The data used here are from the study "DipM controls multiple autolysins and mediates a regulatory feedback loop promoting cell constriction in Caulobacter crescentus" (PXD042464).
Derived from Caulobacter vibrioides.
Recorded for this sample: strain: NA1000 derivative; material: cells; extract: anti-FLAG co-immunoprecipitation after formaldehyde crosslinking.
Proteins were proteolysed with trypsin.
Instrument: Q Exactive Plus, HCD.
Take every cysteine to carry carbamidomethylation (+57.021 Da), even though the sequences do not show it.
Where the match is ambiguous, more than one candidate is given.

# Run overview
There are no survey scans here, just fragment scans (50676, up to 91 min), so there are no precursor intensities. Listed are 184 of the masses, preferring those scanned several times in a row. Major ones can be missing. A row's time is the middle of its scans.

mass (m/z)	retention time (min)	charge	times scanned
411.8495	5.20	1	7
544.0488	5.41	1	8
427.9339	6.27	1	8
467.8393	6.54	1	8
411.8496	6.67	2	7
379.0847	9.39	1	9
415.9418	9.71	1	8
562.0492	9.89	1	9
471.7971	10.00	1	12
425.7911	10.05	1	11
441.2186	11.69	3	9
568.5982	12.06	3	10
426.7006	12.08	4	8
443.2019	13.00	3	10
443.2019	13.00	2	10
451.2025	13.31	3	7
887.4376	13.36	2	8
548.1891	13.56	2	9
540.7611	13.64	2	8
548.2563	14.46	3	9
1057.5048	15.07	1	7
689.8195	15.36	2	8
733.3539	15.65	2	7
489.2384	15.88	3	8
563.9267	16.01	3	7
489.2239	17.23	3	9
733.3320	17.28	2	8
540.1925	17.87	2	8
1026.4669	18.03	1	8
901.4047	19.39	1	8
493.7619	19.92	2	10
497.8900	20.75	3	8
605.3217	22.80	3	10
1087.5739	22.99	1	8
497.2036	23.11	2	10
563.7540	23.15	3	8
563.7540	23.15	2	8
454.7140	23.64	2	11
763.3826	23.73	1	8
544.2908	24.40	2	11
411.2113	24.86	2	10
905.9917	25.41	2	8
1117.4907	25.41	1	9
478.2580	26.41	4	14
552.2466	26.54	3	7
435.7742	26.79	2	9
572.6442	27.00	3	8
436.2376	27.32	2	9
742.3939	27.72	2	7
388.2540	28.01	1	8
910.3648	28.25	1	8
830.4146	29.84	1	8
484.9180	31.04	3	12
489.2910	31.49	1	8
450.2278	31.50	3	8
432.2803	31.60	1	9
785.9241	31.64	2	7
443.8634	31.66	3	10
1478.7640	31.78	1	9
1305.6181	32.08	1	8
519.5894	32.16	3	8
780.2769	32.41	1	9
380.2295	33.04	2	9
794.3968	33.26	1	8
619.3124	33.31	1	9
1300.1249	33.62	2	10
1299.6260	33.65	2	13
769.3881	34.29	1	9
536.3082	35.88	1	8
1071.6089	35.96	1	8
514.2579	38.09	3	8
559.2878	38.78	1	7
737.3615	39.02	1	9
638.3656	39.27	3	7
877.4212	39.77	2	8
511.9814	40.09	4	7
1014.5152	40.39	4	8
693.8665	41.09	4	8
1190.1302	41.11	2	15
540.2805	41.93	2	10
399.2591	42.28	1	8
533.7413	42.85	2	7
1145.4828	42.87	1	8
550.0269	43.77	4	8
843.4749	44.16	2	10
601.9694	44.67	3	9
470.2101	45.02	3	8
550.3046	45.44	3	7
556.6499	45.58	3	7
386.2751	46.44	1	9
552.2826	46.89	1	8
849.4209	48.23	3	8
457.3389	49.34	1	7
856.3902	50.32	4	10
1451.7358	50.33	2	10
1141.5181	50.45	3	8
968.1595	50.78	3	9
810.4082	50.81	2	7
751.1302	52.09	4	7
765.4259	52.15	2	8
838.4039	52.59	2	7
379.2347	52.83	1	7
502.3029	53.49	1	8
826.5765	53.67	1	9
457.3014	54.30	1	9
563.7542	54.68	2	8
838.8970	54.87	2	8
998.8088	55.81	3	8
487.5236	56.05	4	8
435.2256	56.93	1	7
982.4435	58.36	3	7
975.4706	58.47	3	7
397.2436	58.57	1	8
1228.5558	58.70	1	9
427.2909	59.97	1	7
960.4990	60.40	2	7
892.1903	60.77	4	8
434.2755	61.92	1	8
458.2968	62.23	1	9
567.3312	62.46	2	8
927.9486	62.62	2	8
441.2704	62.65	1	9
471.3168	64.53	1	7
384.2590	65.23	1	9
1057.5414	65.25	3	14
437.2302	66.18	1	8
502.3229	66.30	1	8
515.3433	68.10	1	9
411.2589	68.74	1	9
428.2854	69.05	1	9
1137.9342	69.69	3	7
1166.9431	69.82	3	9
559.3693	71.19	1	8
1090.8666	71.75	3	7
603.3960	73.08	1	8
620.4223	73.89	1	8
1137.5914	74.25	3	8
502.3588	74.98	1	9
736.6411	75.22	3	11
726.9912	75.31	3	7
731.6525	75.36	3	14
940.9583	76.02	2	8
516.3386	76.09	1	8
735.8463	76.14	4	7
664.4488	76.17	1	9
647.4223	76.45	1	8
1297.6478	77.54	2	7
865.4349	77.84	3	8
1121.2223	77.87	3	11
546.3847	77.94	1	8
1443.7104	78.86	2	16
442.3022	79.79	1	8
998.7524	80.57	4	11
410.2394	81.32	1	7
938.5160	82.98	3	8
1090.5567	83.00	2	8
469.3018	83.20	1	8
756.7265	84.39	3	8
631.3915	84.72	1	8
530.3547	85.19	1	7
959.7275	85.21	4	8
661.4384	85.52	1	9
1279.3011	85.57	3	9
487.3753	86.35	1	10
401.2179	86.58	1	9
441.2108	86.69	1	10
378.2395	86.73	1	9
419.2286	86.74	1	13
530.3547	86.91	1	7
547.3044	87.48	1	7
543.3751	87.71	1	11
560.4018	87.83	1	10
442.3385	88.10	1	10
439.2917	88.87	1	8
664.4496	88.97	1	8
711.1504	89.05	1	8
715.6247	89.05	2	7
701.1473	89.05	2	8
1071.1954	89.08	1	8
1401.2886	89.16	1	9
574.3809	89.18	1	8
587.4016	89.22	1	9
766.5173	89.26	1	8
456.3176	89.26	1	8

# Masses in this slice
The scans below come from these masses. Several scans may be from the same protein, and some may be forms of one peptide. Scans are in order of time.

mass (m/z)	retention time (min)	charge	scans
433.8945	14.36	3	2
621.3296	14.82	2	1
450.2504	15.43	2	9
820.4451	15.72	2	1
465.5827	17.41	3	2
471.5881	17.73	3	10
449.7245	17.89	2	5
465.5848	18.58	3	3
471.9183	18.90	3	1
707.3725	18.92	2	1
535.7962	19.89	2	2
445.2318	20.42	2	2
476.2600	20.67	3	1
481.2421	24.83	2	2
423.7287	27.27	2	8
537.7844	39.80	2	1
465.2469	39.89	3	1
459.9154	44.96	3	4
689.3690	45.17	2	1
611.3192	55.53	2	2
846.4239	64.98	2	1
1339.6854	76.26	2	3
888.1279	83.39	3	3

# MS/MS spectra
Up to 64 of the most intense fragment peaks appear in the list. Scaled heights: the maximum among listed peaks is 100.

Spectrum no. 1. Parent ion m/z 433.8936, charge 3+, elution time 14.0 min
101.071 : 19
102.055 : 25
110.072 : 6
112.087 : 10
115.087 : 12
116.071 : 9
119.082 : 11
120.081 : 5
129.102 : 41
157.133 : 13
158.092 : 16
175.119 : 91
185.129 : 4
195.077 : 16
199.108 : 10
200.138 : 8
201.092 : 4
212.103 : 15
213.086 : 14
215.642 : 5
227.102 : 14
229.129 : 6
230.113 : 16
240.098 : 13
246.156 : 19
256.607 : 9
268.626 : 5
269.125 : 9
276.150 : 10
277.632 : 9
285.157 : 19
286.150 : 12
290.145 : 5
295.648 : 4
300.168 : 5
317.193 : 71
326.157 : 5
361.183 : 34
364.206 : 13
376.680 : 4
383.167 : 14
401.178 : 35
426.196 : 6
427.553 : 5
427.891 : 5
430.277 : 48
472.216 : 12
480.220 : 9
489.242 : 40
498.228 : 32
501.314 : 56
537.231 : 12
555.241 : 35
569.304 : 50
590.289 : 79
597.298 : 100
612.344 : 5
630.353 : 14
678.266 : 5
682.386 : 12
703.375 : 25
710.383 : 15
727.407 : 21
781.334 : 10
Peak identities:
- 101.071: Q immonium
- 102.055: a1
- 112.087: R-NH3 immonium
- 158.092: y1-NH3
- 175.119: y1
- 201.092: b3^2+
- 212.103: internal TQ-H2O
- 213.086: internal DP
- 230.113: internal TQ
- 269.125: b2-NH3
- 286.150: b2
- 290.145: y2
- 295.648: y5^2+
- 361.183: y3
- 383.167: b3-H2O
- 401.178: b3
- 427.891: precursor-H2O^3+
- 472.216: y4-NH3
- 480.220: b4-H2O
- 489.242: y4
- 498.228: b4
- 569.304: a5
- 590.289: y5
- 597.298: b5
- 682.386: a6
- 703.375: y6
- 710.383: b6
Top candidate: ERDPVITQADR - very strong
Source protein: Soluble lytic murein transglycosylase SdpA (sdpA, A0A0H3C7P1)

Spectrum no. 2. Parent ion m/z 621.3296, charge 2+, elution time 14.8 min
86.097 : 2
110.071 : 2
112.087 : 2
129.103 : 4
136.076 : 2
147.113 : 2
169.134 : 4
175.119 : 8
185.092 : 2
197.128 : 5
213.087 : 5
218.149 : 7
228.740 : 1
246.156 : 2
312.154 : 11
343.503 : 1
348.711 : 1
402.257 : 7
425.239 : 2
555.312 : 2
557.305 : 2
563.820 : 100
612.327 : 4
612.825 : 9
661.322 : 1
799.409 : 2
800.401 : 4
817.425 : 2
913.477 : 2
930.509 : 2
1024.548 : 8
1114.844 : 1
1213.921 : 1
Peak identities:
- 86.097: L/I immonium
- 112.087: R-NH3 immonium
- 169.134: internal PV-CO
- 175.119: y1
- 185.092: a2
- 197.128: internal PV
- 213.087: b2
- 246.156: y2
- 312.154: b3
- 402.257: y3
- 425.239: b4
- 563.820: y10^2+
- 612.327: precursor-H2O^2+
- 612.825: precursor-NH3^2+
- 799.409: y7-H2O
- 800.401: y7-NH3
- 817.425: y7
- 913.477: y8-NH3
- 930.509: y8
Top candidate: DPVITQADRAR - strong
Source protein: Soluble lytic murein transglycosylase SdpA (sdpA, A0A0H3C7P1)

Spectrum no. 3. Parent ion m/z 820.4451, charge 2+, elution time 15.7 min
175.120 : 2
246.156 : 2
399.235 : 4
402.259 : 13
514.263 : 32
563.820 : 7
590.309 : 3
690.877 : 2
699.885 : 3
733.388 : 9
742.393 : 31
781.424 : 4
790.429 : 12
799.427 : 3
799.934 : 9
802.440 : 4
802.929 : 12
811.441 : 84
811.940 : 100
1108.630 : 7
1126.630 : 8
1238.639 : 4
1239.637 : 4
Compared with scan 2, the neutral mass is about 398.23 Da heavier. Recurring here: that scan's y1, y2, y3 and y10^2+.
Peak identities:
- 175.120: y1
- 246.156: y2
- 399.235: b3
- 402.259: y3
- 514.263: b4
- 563.820: y10^2+
- 690.877: y12-NH3^2+
- 733.388: b13^2+
- 799.427: y7-H2O
- 811.441: precursor-H2O^2+
- 811.940: precursor-NH3^2+
- 1108.630: y10-H2O
- 1126.630: y10
- 1238.639: b11
- 1239.637: b11 isotope
Top candidate: LERDPVITQADRAR - strong
Source protein: Soluble lytic murein transglycosylase SdpA (sdpA, A0A0H3C7P1)

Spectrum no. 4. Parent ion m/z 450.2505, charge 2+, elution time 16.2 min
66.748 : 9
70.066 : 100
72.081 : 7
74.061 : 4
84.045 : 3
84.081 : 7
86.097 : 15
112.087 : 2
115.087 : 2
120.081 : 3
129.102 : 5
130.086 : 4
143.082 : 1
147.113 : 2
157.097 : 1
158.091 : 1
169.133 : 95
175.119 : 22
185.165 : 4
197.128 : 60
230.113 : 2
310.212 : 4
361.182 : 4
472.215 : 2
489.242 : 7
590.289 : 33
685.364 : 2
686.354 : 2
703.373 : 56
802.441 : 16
Relative to scan 1, the neutral mass is about 400.17 Da lighter. The peaks in common include that scan's y1, y3, y4, y5 and y6. Shifted by that mass: scan 1's b5 to 197.128 (b2 here), b6 to 310.212 (b3 here).
Peak identities:
- 70.066: P immonium
- 72.081: V immonium
- 74.061: T immonium
- 84.045: Q-NH3 immonium
- 86.097: L/I immonium
- 112.087: R-NH3 immonium
- 158.091: y1-NH3
- 169.133: a2
- 175.119: y1
- 197.128: b2
- 230.113: internal TQ
- 310.212: b3
- 361.182: y3
- 472.215: y4-NH3
- 489.242: y4
- 590.289: y5
- 685.364: y6-H2O
- 703.373: y6
- 802.441: y7
Top candidate: PVITQADR - very strong
Source protein: Soluble lytic murein transglycosylase SdpA (sdpA, A0A0H3C7P1)

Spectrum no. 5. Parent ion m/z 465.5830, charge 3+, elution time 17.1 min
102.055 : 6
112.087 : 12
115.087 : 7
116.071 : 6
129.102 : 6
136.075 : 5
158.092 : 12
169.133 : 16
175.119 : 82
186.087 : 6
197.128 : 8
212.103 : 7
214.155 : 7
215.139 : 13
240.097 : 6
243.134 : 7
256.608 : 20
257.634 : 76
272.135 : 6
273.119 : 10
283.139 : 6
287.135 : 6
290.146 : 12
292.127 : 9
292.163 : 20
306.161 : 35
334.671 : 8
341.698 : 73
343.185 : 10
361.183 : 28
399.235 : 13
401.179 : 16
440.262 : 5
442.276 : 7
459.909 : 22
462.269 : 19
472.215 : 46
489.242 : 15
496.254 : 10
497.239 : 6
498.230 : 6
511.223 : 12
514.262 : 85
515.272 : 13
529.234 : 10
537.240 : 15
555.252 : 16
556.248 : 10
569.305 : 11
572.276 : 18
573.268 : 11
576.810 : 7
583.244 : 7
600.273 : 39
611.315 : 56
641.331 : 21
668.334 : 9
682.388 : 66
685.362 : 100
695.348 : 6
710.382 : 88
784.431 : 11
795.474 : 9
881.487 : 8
Relative to scan 1, this peptide measures about 95.07 Da heavier. Shared peaks include that scan's y1, y2, y3 and y4. Shifted by that mass, divided by the ion's charge: scan 1's y5 to 685.362 (y6 here), y5^2+ to 343.185 (y6^2+ here).
Peak identities:
- 102.055: E immonium
- 112.087: R-NH3 immonium
- 158.092: y1-NH3
- 169.133: internal PV-CO
- 175.119: y1
- 197.128: internal PV
- 212.103: internal T[-18.0106]Q
- 215.139: a2
- 243.134: b2
- 257.634: b4^2+
- 272.135: y2-H2O
- 273.119: y2-NH3
- 283.139: internal T[-18.0106]QA
- 290.146: y2
- 306.161: b5^2+
- 334.671: y6-NH3^2+
- 343.185: y6^2+
- 361.183: y3
- 399.235: b3
- 401.179: internal ERD
- 459.909: precursor-NH3^3+
- 472.215: y4-NH3
- 489.242: y4
- 496.254: b4-H2O
- 497.239: b4-NH3
- 498.230: internal ERDP
- 514.262: b4
- 555.252: y5-NH3
- 572.276: y5
- 576.810: y10^2+
- 611.315: b5
- 641.331: y11^2+
- 668.334: y6-NH3
- 682.388: a6
- 685.362: y6
- 710.382: b6
- 784.431: y7
- 881.487: y8
Top candidate: LERDPVIT[-18.0106]QADR - strong
Source protein: Soluble lytic murein transglycosylase SdpA (sdpA, A0A0H3C7P1)

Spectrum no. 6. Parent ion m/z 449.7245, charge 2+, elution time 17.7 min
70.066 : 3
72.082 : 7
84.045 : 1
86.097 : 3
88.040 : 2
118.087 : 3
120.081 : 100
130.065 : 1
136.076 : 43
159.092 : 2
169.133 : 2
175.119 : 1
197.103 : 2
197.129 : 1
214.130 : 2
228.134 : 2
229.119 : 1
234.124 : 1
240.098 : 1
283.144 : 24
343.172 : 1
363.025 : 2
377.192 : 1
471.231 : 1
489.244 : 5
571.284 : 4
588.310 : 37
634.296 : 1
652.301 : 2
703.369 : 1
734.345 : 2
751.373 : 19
Peak identities:
- 72.082: V immonium
- 84.045: E-H2O immonium
- 118.087: y1
- 120.081: F immonium
- 136.076: Y immonium
- 214.130: internal GR
- 228.134: y2-H2O
- 229.119: y2-NH3
- 283.144: a2
- 343.172: internal GRE
- 377.192: internal YGR
- 471.231: internal GREQ
- 571.284: y5-NH3
- 588.310: y5
- 734.345: y6-NH3
- 751.373: y6
Top candidate: FYGREQV - strong
Source protein: Soluble lytic murein transglycosylase SdpA (sdpA, A0A0H3C7P1)

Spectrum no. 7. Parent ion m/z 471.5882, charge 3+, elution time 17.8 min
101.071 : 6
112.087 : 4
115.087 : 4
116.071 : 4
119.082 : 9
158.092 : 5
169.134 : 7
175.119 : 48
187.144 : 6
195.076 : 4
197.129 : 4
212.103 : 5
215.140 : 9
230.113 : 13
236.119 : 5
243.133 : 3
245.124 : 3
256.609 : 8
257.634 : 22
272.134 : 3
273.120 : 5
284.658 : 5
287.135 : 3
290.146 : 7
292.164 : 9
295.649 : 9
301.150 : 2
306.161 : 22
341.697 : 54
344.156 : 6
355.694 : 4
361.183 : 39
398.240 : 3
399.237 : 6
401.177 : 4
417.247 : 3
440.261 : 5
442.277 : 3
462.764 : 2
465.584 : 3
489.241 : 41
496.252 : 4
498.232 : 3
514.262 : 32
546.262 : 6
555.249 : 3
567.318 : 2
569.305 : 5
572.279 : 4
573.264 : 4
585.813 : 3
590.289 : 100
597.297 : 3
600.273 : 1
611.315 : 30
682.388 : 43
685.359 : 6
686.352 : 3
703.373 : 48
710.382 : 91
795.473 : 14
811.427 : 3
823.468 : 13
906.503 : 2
Compared with scan 5, this peptide measures about 18.02 Da heavier. The peaks in common include scan 5's b4^2+, b5, b5^2+, b6, y1, y2, y3 and y4. Shifted by that mass, divided by the ion's charge: that scan's y5 to 590.289, y6 to 703.373, y10^2+ to 585.813.
Peak identities:
- 101.071: Q immonium
- 112.087: R-NH3 immonium
- 158.092: y1-NH3
- 169.134: internal PV-CO
- 175.119: y1
- 197.129: internal PV
- 212.103: internal TQ-H2O
- 215.140: a2
- 230.113: internal TQ
- 236.119: y4-H2O^2+
- 243.133: b2
- 245.124: y4^2+
- 257.634: b4^2+
- 272.134: y2-H2O
- 273.120: y2-NH3
- 287.135: y5-NH3^2+
- 290.146: y2
- 295.649: y5^2+
- 301.150: internal TQA
- 306.161: b5^2+
- 344.156: y3-NH3
- 355.694: b6^2+
- 361.183: y3
- 399.237: b3
- 401.177: internal ERD
- 462.764: b8^2+
- 465.584: precursor-H2O^3+
- 489.241: y4
- 496.252: b4-H2O
- 498.232: internal ERDP
- 514.262: b4
- 572.279: y5-H2O
- 573.264: y5-NH3
- 585.813: y10^2+
- 590.289: y5
- 611.315: b5
- 682.388: a6
- 685.359: y6-H2O
- 686.352: y6-NH3
- 703.373: y6
- 710.382: b6
- 795.473: a7
- 823.468: b7
- 906.503: b8-H2O
Top candidate: LERDPVITQADR - very strong
Source protein: Soluble lytic murein transglycosylase SdpA (sdpA, A0A0H3C7P1)

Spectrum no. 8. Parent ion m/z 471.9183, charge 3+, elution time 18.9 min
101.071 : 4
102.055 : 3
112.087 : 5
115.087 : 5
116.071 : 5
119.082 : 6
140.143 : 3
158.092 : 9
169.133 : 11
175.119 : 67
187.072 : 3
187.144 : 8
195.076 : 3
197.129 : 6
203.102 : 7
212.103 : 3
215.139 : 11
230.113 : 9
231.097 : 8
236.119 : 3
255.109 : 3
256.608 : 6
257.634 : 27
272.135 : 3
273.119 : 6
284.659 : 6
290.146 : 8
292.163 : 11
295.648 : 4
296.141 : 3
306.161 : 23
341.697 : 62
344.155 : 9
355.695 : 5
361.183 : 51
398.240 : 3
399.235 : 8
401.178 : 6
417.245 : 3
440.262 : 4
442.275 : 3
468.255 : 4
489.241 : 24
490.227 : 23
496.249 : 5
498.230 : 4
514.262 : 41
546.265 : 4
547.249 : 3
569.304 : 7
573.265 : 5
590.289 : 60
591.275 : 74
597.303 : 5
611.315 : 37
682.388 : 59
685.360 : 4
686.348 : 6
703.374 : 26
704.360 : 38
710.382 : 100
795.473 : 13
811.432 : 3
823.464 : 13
Peak identities:
- 101.071: Q immonium
- 102.055: E immonium
- 112.087: R-NH3 immonium
- 158.092: y1-NH3
- 169.133: internal PV-CO
- 175.119: y1
- 187.072: internal AD
- 197.129: internal PV
- 212.103: internal TQ-H2O
- 215.139: a2
- 230.113: internal TQ
- 236.119: y4-H2O^2+
- 257.634: b4^2+
- 272.135: y2-H2O
- 273.119: y2-NH3
- 290.146: y2
- 295.648: y5^2+
- 306.161: b5^2+
- 344.155: y3-NH3
- 355.695: b6^2+
- 361.183: y3
- 399.235: b3
- 401.178: internal ERD
- 468.255: internal RDPV
- 489.241: y4
- 496.249: b4-H2O
- 498.230: internal ERDP
- 514.262: b4
- 573.265: y5-NH3
- 590.289: y5
- 611.315: b5
- 682.388: a6
- 685.360: y6-H2O
- 686.348: y6-NH3
- 703.374: y6
- 710.382: b6
- 795.473: a7
- 823.464: b7
Top candidate: LERDPVITQADR isolated at M+1 - moderate; or LERDPVITQ[+0.9840]ADR - very weak
Either deamidation, or the instrument picked a heavier isotope.
Source protein: Soluble lytic murein transglycosylase SdpA (sdpA, A0A0H3C7P1)

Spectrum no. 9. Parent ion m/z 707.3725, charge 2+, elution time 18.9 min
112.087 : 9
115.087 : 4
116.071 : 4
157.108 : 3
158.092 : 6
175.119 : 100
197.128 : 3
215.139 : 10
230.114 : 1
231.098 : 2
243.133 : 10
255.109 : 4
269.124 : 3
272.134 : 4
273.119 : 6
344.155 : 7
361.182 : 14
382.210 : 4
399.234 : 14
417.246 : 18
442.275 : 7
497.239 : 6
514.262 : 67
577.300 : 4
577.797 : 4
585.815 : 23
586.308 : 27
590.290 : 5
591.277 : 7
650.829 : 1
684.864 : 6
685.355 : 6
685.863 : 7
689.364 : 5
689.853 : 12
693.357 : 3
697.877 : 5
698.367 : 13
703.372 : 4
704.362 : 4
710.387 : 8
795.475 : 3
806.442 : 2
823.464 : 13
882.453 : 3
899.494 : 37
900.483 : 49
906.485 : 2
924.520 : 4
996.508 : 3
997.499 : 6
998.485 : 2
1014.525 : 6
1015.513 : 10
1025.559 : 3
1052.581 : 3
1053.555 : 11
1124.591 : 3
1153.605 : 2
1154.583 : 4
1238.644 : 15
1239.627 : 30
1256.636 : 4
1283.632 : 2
Compared with scan 7, this peptide measures about 0.99 Da heavier. Shared peaks include scan 7's b2, b3, b4, b6, b7, y1 and y3. Moved by the same mass, divided by the ion's charge: scan 7's y5 to 591.277, y6 to 704.362, y10^2+ to 586.308.
Peak identities:
- 112.087: R-NH3 immonium
- 157.108: y1-H2O
- 158.092: y1-NH3
- 175.119: y1
- 197.128: internal PV
- 215.139: a2
- 231.098: internal TQ[+0.9840]
- 243.133: b2
- 272.134: y2-H2O
- 273.119: y2-NH3
- 344.155: y3-NH3
- 361.182: y3
- 382.210: b3-NH3
- 399.234: b3
- 497.239: b4-NH3
- 514.262: b4
- 577.300: y10-H2O^2+
- 577.797: y10-NH3^2+
- 586.308: y10^2+
- 591.277: y5
- 650.829: y11^2+
- 693.357: b6-NH3
- 698.367: precursor-H2O^2+
- 704.362: y6
- 710.387: b6
- 795.475: a7
- 806.442: b7-NH3
- 823.464: b7
- 882.453: y8-H2O
- 900.483: y8
- 924.520: b8
- 997.499: y9-H2O
- 998.485: y9-NH3
- 1015.513: y9
- 1025.559: a9
- 1053.555: b9
- 1124.591: b10
- 1153.605: y10-H2O
- 1154.583: y10-NH3
- 1239.627: b11
- 1283.632: y11-NH3
Top candidate: LERDPVITQ[+0.9840]ADR - very strong
Source protein: Soluble lytic murein transglycosylase SdpA (sdpA, A0A0H3C7P1)

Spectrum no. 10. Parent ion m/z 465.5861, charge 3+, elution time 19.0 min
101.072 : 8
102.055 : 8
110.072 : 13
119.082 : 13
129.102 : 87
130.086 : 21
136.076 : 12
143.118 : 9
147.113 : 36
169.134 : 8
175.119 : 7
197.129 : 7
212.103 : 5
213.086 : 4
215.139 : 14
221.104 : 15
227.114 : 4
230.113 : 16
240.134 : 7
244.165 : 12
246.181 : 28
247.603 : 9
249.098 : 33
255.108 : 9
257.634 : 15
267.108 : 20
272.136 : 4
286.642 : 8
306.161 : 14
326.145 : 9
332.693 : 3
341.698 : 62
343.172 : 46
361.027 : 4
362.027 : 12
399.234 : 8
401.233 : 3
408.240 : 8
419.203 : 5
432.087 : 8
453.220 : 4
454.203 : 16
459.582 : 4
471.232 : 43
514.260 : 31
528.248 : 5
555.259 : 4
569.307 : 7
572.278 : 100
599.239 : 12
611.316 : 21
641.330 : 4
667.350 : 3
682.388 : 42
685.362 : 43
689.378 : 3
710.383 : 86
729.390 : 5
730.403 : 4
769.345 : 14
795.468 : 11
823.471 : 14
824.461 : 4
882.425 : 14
Same precursor as scan 5, but 2 min later. A modification may sit on another residue here, which would move the fragments between the two sites. Shared peaks include that scan's b4^2+, b5, b5^2+, b6, y1, y5, y6 and y11^2+.
Peak identities:
- 101.072: Q immonium
- 102.055: E immonium
- 169.134: internal PV-CO
- 175.119: y1
- 197.129: internal PV
- 212.103: internal TQ-H2O
- 213.086: internal DP
- 215.139: a2
- 227.114: y4-H2O^2+
- 230.113: internal TQ
- 255.108: y2-NH3
- 257.634: b4^2+
- 272.136: y2
- 286.642: y5^2+
- 306.161: b5^2+
- 326.145: y3-NH3
- 343.172: y3
- 399.234: b3
- 453.220: y4-H2O
- 454.203: y4-NH3
- 459.582: precursor-H2O^3+
- 471.232: y4
- 514.260: b4
- 555.259: y5-NH3
- 572.278: y5
- 611.316: b5
- 641.330: y11^2+
- 667.350: y6-H2O
- 682.388: a6
- 685.362: y6
- 710.383: b6
- 795.468: a7
- 823.471: b7
Top candidate: LERDPVITQAD[-18.0106]R - strong
Source protein: Soluble lytic murein transglycosylase SdpA (sdpA, A0A0H3C7P1)

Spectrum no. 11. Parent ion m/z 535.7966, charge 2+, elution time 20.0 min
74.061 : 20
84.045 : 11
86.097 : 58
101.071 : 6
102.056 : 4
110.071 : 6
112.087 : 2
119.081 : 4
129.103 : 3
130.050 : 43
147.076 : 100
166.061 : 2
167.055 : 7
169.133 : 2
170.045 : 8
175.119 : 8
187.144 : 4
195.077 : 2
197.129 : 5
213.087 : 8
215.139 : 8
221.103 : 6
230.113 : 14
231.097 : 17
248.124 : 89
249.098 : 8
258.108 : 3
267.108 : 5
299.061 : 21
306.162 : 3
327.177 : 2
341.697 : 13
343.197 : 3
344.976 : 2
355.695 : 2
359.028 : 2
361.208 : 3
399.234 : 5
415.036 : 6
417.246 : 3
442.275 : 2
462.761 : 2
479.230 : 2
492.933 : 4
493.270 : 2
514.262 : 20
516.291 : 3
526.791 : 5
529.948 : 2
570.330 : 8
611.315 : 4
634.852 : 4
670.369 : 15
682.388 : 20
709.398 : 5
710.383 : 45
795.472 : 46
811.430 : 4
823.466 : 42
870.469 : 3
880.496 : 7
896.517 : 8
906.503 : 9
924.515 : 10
Relative to scan 7, this peptide measures about 342.16 Da lighter. Recurring here: that scan's b3, b4, b5, b5^2+, b6, b6^2+, b7 and b8^2+. Moved by the same mass: scan 7's y4 to 147.076 (y1 here), y5 to 248.124 (y2 here), y6 to 361.208 (y3 here).
Peak identities:
- 74.061: T immonium
- 84.045: E-H2O immonium
- 86.097: L/I immonium
- 101.071: Q immonium
- 102.056: E immonium
- 112.087: R-NH3 immonium
- 130.050: y1-NH3
- 147.076: y1
- 169.133: internal PV-CO
- 197.129: internal PV
- 213.087: internal DP
- 215.139: a2
- 230.113: y2-H2O
- 231.097: y2-NH3
- 248.124: y2
- 306.162: b5^2+
- 343.197: y3-H2O
- 355.695: b6^2+
- 361.208: y3
- 399.234: b3
- 462.761: b8^2+
- 514.262: b4
- 526.791: precursor-H2O^2+
- 611.315: b5
- 682.388: a6
- 710.383: b6
- 795.472: a7
- 811.430: y7-NH3
- 823.466: b7
- 896.517: a8
- 906.503: b8-H2O
- 924.515: b8
Top candidate: LERDPVITQ - very strong
Source protein: Soluble lytic murein transglycosylase SdpA (sdpA, A0A0H3C7P1)

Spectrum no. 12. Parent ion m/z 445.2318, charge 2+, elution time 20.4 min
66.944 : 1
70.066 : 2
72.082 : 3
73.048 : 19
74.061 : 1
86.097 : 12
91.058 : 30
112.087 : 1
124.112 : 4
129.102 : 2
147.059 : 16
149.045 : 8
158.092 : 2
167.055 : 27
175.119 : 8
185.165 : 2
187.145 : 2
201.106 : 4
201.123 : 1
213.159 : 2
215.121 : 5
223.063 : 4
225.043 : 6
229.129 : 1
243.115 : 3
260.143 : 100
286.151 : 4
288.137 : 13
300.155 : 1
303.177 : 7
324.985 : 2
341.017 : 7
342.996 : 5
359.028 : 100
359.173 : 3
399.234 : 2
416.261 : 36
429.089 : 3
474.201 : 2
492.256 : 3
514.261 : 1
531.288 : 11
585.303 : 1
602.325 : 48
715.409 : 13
Peak identities:
- 86.097: L/I immonium
- 112.087: R-NH3 immonium
- 147.059: a1
- 158.092: y1-NH3
- 175.119: y1
- 229.129: y2-NH3
- 260.143: a2
- 286.151: y3-NH3
- 288.137: b2
- 300.155: internal LAD
- 303.177: y3
- 359.173: b3
- 399.234: y4-NH3
- 416.261: y4
- 474.201: b4
- 514.261: y5-NH3
- 531.288: y5
- 585.303: y6-NH3
- 602.325: y6
- 715.409: y7
Top candidate: [+43.0058]-MLADIGAR - strong
Source protein: Soluble lytic murein transglycosylase SdpA (sdpA, A0A0H3C7P1)

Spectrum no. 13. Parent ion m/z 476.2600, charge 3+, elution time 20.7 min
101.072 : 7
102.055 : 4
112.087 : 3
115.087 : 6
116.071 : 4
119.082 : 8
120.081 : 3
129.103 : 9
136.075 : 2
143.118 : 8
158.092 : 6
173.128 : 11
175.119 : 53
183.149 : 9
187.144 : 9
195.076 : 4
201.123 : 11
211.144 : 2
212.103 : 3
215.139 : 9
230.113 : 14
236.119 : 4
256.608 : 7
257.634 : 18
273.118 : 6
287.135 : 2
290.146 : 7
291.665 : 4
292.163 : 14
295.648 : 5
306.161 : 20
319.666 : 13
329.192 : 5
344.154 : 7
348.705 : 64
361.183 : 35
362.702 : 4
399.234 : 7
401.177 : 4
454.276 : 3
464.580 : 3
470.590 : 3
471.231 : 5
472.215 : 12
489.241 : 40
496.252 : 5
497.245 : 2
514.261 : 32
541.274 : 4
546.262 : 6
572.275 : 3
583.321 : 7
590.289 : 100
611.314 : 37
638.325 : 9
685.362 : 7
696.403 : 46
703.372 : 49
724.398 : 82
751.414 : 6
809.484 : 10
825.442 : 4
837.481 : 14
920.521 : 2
Peak identities: no ion series assigned
Top candidate: unknown

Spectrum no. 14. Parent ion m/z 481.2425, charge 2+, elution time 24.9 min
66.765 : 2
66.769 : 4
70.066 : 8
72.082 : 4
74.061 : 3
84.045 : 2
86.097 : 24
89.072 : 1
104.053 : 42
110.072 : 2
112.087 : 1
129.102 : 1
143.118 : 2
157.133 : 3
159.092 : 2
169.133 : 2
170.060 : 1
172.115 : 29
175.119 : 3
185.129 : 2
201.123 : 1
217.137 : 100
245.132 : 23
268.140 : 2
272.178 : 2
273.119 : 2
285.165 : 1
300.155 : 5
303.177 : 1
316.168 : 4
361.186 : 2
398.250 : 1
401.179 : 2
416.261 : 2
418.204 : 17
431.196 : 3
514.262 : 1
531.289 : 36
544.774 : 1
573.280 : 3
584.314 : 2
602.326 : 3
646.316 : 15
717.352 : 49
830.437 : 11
Peak identities:
- 86.097: L/I immonium
- 104.053: M immonium
- 112.087: R-NH3 immonium
- 157.133: internal LA-CO
- 185.129: internal LA
- 217.137: a2
- 245.132: b2
- 273.119: y2-NH3
- 285.165: internal GAR
- 300.155: internal LAD
- 316.168: b3
- 361.186: y3
- 398.250: internal IGAR
- 401.179: y4-NH3
- 418.204: y4
- 431.196: b4
- 514.262: y5-NH3
- 531.289: y5
- 646.316: y6
- 717.352: y7
- 830.437: y8
Top candidate: MLADIGARD - very strong
Source protein: Soluble lytic murein transglycosylase SdpA (sdpA, A0A0H3C7P1)

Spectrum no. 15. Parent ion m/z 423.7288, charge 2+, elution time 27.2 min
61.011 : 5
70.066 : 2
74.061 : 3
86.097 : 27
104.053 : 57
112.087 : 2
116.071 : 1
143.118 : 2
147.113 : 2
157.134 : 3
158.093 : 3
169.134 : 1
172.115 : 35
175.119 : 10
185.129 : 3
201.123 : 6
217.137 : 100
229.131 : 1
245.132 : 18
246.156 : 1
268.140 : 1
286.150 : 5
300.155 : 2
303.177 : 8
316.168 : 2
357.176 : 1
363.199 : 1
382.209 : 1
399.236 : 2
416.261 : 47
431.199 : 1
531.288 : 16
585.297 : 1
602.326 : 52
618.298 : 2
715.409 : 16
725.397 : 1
Compared with scan 12, the neutral mass is about 43.01 Da lighter. Recurring here: that scan's y1, y3, y4, y5, y6 and y7. Shifted by that mass: scan 12's b2 to 245.132, b3 to 316.168, b4 to 431.199.
Peak identities:
- 86.097: L/I immonium
- 104.053: M immonium
- 112.087: R-NH3 immonium
- 157.134: internal LA-CO
- 158.093: y1-NH3
- 175.119: y1
- 185.129: internal LA
- 217.137: a2
- 229.131: y2-NH3
- 245.132: b2
- 246.156: y2
- 286.150: y3-NH3
- 300.155: internal LAD
- 303.177: y3
- 316.168: b3
- 357.176: internal ADIG
- 399.236: y4-NH3
- 416.261: y4
- 431.199: b4
- 531.288: y5
- 585.297: y6-NH3
- 602.326: y6
- 715.409: y7
Top candidate: MLADIGAR - very strong
Source protein: Soluble lytic murein transglycosylase SdpA (sdpA, A0A0H3C7P1)

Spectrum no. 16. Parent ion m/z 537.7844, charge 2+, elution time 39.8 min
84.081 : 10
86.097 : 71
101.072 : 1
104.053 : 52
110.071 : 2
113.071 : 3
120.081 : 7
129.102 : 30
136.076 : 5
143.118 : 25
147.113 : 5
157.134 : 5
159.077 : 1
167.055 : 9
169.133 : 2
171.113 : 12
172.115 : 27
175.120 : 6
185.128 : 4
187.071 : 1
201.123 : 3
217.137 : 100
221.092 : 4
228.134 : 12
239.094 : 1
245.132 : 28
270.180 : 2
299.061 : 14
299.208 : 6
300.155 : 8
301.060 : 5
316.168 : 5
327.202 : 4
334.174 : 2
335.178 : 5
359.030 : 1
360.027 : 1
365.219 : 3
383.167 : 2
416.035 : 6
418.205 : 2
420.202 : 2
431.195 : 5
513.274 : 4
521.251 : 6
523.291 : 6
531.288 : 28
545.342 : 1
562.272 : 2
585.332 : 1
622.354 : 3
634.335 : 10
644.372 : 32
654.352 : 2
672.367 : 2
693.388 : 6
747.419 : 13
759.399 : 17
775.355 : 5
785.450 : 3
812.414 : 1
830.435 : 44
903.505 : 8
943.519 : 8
Against scan 14, the neutral mass is about 113.08 Da heavier. Shared peaks include scan 14's b2, b3 and b4. Moved by the same mass: scan 14's y4 to 531.288 (y5 here), y5 to 644.372 (y6 here), y6 to 759.399 (y7 here), y7 to 830.435 (y8 here), y8 to 943.519 (y9 here).
Peak identities:
- 86.097: L/I immonium
- 104.053: M immonium
- 143.118: internal IG-CO
- 157.134: internal LA-CO
- 159.077: internal AD-CO
- 171.113: internal IG
- 185.128: internal LA
- 187.071: internal AD
- 217.137: a2
- 245.132: b2
- 300.155: internal LAD
- 316.168: b3
- 431.195: b4
- 513.274: y5-H2O
- 531.288: y5
- 644.372: y6
- 759.399: y7
- 830.435: y8
- 943.519: y9
Top candidate: MLADIGARDL - very strong
Source protein: Soluble lytic murein transglycosylase SdpA (sdpA, A0A0H3C7P1)

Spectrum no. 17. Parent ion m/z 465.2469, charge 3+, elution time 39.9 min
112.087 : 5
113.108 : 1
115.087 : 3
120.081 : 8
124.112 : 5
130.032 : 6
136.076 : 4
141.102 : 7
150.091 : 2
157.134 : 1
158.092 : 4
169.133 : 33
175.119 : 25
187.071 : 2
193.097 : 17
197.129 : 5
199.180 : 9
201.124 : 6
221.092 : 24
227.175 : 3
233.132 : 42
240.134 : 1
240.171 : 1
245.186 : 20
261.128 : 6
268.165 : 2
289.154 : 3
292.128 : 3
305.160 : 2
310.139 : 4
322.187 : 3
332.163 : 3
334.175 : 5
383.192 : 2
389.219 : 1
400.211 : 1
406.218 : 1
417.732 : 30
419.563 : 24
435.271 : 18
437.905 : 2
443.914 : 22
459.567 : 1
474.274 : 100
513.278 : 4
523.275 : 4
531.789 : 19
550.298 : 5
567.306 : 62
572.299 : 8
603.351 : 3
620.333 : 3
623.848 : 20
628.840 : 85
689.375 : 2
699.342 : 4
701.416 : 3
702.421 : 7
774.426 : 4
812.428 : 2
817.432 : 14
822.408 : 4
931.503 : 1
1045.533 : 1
Peak identities:
- 112.087: R-NH3 immonium
- 120.081: F immonium
- 158.092: y1-NH3
- 175.119: y1
- 187.071: internal AD
- 197.129: b2-CH4SO
- 233.132: a2
- 261.128: b2
- 268.165: b3-CH4SO
- 305.160: y2-NH3
- 322.187: y2
- 332.163: b3
- 383.192: b4-CH4SO
- 389.219: y6^2+
- 417.732: y7^2+
- 435.271: y3
- 443.914: precursor-CH4SO^3+
- 459.567: precursor-NH3^3+
- 474.274: y8^2+
- 523.275: y9-NH3^2+
- 531.789: y9^2+
- 550.298: y4
- 567.306: y10^2+
- 623.848: y11^2+
- 689.375: y5-NH3
- 817.432: y7-NH3
- 1045.533: y9-NH3
Top candidate: M[+15.9949]LADIGARDLFR - very strong
Source protein: Soluble lytic murein transglycosylase SdpA (sdpA, A0A0H3C7P1)

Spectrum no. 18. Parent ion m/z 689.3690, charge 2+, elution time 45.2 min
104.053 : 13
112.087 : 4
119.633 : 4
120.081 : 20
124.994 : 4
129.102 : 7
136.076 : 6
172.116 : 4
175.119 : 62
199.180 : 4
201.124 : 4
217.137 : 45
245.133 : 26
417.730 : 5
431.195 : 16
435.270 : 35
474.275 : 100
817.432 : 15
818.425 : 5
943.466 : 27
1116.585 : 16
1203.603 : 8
Against scan 17, this peptide measures about 16.00 Da lighter. Recurring here: scan 17's y1, y3, y7^2+ and y8^2+. Moved by the same mass: that scan's b2 to 245.133.
Peak identities:
- 104.053: M immonium
- 112.087: R-NH3 immonium
- 120.081: F immonium
- 175.119: y1
- 217.137: a2
- 245.133: b2
- 417.730: y7^2+
- 431.195: b4
- 435.270: y3
- 474.275: y8^2+
- 817.432: y7-NH3
- 943.466: b9
- 1116.585: y10-NH3
- 1203.603: b11
Top candidate: MLADIGARDLFR - strong
Source protein: Soluble lytic murein transglycosylase SdpA (sdpA, A0A0H3C7P1)

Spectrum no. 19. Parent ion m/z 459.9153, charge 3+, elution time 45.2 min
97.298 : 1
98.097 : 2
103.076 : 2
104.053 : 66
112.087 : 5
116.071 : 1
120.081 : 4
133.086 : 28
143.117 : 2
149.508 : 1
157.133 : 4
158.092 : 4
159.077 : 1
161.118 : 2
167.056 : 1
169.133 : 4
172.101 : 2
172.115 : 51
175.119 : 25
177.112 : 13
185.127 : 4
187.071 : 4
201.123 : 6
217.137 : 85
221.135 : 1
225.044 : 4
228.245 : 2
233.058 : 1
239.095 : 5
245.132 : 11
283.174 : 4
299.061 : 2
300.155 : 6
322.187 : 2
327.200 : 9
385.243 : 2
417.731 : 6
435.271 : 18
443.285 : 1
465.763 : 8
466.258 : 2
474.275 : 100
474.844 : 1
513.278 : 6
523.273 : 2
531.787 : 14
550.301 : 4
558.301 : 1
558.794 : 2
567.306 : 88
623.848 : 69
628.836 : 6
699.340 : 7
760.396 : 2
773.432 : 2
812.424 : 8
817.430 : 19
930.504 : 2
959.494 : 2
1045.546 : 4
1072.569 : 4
Same neutral mass as scan 18, at another charge and at about the same time. The peaks in common include that scan's b2, y1, y3, y7^2+ and y8^2+.
Peak identities:
- 104.053: M immonium
- 112.087: R-NH3 immonium
- 120.081: F immonium
- 157.133: internal LA-CO
- 158.092: y1-NH3
- 159.077: internal AD-CO
- 175.119: y1
- 185.127: internal LA
- 187.071: internal AD
- 217.137: a2
- 245.132: b2
- 300.155: internal LAD
- 322.187: y2
- 417.731: y7^2+
- 435.271: y3
- 465.763: y8-NH3^2+
- 474.275: y8^2+
- 523.273: y9-NH3^2+
- 531.787: y9^2+
- 550.301: y4
- 558.301: y10-H2O^2+
- 558.794: y10-NH3^2+
- 567.306: y10^2+
- 623.848: y11^2+
- 817.430: y7-NH3
- 1045.546: y9-NH3
Top candidate: MLADIGARDLFR - very strong
Source protein: Soluble lytic murein transglycosylase SdpA (sdpA, A0A0H3C7P1)

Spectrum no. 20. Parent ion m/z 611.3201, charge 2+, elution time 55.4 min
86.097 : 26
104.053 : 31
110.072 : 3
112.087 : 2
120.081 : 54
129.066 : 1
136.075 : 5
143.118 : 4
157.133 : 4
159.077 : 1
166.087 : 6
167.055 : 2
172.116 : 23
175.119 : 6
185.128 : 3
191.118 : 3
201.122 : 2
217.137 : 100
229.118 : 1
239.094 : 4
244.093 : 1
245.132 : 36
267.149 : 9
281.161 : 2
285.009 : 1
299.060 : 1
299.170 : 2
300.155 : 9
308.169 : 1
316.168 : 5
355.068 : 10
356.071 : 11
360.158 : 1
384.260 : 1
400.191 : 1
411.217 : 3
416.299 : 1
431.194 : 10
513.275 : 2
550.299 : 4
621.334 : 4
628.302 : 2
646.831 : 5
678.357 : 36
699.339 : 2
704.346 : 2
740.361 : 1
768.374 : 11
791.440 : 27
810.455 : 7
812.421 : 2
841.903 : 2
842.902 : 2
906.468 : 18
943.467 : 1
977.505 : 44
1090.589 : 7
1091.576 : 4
Against scan 16, this peptide measures about 147.07 Da heavier. Shared peaks include scan 16's b2, b3 and b4. Shifted by that mass: that scan's y5 to 678.357 (y6 here), y6 to 791.440 (y7 here), y7 to 906.468 (y8 here), y8 to 977.505 (y9 here), y9 to 1090.589 (y10 here).
Peak identities:
- 86.097: L/I immonium
- 104.053: M immonium
- 112.087: R-NH3 immonium
- 120.081: F immonium
- 129.066: internal GA
- 157.133: internal LA-CO
- 166.087: y1
- 185.128: internal LA
- 201.122: internal DI-CO
- 217.137: a2
- 229.118: internal DI
- 245.132: b2
- 300.155: internal LAD
- 316.168: b3
- 400.191: internal GARD
- 431.194: b4
- 550.299: y4
- 621.334: y5
- 678.357: y6
- 791.440: y7
- 906.468: y8
- 943.467: b9
- 977.505: y9
- 1090.589: y10
Top candidate: MLADIGARDLF - very strong
Source protein: Soluble lytic murein transglycosylase SdpA (sdpA, A0A0H3C7P1)

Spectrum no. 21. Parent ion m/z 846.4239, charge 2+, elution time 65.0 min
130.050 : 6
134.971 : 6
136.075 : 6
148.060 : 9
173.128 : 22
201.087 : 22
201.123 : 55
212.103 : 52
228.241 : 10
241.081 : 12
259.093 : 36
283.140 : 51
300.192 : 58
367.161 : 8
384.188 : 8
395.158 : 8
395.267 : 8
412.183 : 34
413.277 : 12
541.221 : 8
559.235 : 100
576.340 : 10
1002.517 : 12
Peak identities:
- 130.050: y1-H2O
- 136.075: Y immonium
- 148.060: y1
- 173.128: a2
- 201.087: internal AE
- 201.123: b2
- 212.103: internal PN
- 259.093: y2-H2O
- 283.140: internal PNA
- 300.192: b3
- 395.267: b4-H2O
- 412.183: internal PNAE
- 413.277: b4
- 541.221: y5-H2O
- 559.235: y5
- 576.340: b5
- 1002.517: b9-H2O
Top candidate: SLVLYIDDTLPNAEE - strong
Source protein: Soluble lytic murein transglycosylase SdpA (sdpA, A0A0H3C7P1)

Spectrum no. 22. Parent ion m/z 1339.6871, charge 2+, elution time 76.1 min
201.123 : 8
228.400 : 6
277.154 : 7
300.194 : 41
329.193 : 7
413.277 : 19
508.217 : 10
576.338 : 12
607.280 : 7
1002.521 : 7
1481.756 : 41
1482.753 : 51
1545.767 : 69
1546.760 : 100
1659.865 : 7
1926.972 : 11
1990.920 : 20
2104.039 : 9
Against scan 21, the neutral mass is about 986.53 Da heavier. Shared peaks include that scan's b2, b3, b4 and b5. Shifted by that mass: scan 21's y5 to 1545.767 (y14 here).
Peak identities:
- 201.123: b2
- 277.154: internal LY
- 300.194: b3
- 329.193: y3-CH4SO
- 413.277: b4
- 508.217: y4
- 576.338: b5
- 607.280: y5
- 1002.521: b9-H2O
- 1481.756: y14-CH4SO
- 1482.753: y14-CH4SO isotope
- 1545.767: y14
- 1546.760: y14 isotope
Top candidate: SLVLYIDDTLPNAEETALLVDM[+15.9949]AR - strong
Source protein: Soluble lytic murein transglycosylase SdpA (sdpA, A0A0H3C7P1)

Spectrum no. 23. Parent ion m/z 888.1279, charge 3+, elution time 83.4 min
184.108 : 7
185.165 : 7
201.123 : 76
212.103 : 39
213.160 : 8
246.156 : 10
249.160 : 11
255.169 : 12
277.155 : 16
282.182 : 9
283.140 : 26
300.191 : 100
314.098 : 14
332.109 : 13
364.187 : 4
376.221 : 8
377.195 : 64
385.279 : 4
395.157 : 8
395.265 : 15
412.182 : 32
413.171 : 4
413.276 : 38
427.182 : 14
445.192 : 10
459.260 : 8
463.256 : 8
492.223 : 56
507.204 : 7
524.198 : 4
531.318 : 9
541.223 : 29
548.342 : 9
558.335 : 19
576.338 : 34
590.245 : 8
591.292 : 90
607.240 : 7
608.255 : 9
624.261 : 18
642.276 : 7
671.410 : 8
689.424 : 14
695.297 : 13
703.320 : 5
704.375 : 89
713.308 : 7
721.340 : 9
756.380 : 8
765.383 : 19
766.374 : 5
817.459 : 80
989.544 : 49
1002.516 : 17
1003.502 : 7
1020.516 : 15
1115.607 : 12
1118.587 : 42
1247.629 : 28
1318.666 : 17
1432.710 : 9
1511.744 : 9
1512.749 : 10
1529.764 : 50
Against scan 22, the neutral mass is about 16.00 Da lighter. The peaks in common include that scan's b2, b3, b4 and b5. Moved by the same mass: scan 22's y4 to 492.223, y5 to 591.292, y14 to 1529.764.
Peak identities:
- 184.108: internal PN-CO
- 185.165: internal LV-CO
- 201.123: b2
- 212.103: internal PN
- 213.160: internal LV
- 246.156: y2
- 249.160: internal LY-CO
- 277.155: internal LY
- 282.182: b3-H2O
- 283.140: internal PNA
- 300.191: b3
- 314.098: internal DDT-H2O
- 332.109: internal DDT
- 376.221: internal VLY
- 377.195: y3
- 385.279: a4
- 395.265: b4-H2O
- 412.182: internal PNAE
- 413.276: b4
- 445.192: internal IDDT
- 492.223: y4
- 507.204: internal YIDD
- 541.223: internal PNAEE
- 548.342: a5
- 576.338: b5
- 591.292: y5
- 642.276: internal PNAEET
- 671.410: b6-H2O
- 689.424: b6
- 704.375: y6
- 756.380: y14-H2O^2+
- 765.383: y14^2+
- 817.459: y7
- 989.544: y9
- 1002.516: b9-H2O
- 1020.516: b9
- 1115.607: b10-H2O
- 1118.587: y10
- 1247.629: y11
- 1318.666: y12
- 1432.710: y13
- 1511.744: y14-H2O
- 1512.749: y14-H2O isotope
- 1529.764: y14
Top candidate: SLVLYIDDTLPNAEETALLVDMAR - very strong
Source protein: Soluble lytic murein transglycosylase SdpA (sdpA, A0A0H3C7P1)

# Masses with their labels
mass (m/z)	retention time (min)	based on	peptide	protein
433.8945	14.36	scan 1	ERDPVITQADR	sdpA
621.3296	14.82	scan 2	DPVITQADRAR	sdpA
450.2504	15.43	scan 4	PVITQADR	sdpA
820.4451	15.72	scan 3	LERDPVITQADRAR	sdpA
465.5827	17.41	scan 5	LERDPVIT[-18.0106]QADR	sdpA
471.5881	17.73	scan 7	LERDPVITQADR	sdpA
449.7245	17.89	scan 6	FYGREQV	sdpA
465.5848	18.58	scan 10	LERDPVITQAD[-18.0106]R	sdpA
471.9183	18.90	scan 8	LERDPVITQADR isolated at M+1 (uncertain)	sdpA
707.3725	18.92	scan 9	LERDPVITQ[+0.9840]ADR	sdpA
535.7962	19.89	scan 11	LERDPVITQ	sdpA
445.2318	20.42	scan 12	[+43.0058]-MLADIGAR	sdpA
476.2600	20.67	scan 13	unlabelled	-
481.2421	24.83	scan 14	MLADIGARD	sdpA
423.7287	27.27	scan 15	MLADIGAR	sdpA
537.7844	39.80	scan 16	MLADIGARDL	sdpA
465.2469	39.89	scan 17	M[+15.9949]LADIGARDLFR	sdpA
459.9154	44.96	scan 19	MLADIGARDLFR	sdpA
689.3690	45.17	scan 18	MLADIGARDLFR	sdpA
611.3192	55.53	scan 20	MLADIGARDLF	sdpA
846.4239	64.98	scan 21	SLVLYIDDTLPNAEE	sdpA
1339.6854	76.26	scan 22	SLVLYIDDTLPNAEETALLVDM[+15.9949]AR	sdpA
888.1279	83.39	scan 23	SLVLYIDDTLPNAEETALLVDMAR	sdpA

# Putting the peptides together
- Scans 1, 2, 3, 4, 5, 6, 7, 8, 9, 10, 11, 12, 14, 15, 16, 17, 18, 19, 20, 21, 22 and 23: 14 peptides of Soluble lytic murein transglycosylase SdpA (sdpA, A0A0H3C7P1). These scans cover residues 426-446 and 451-486 of its 699 residues.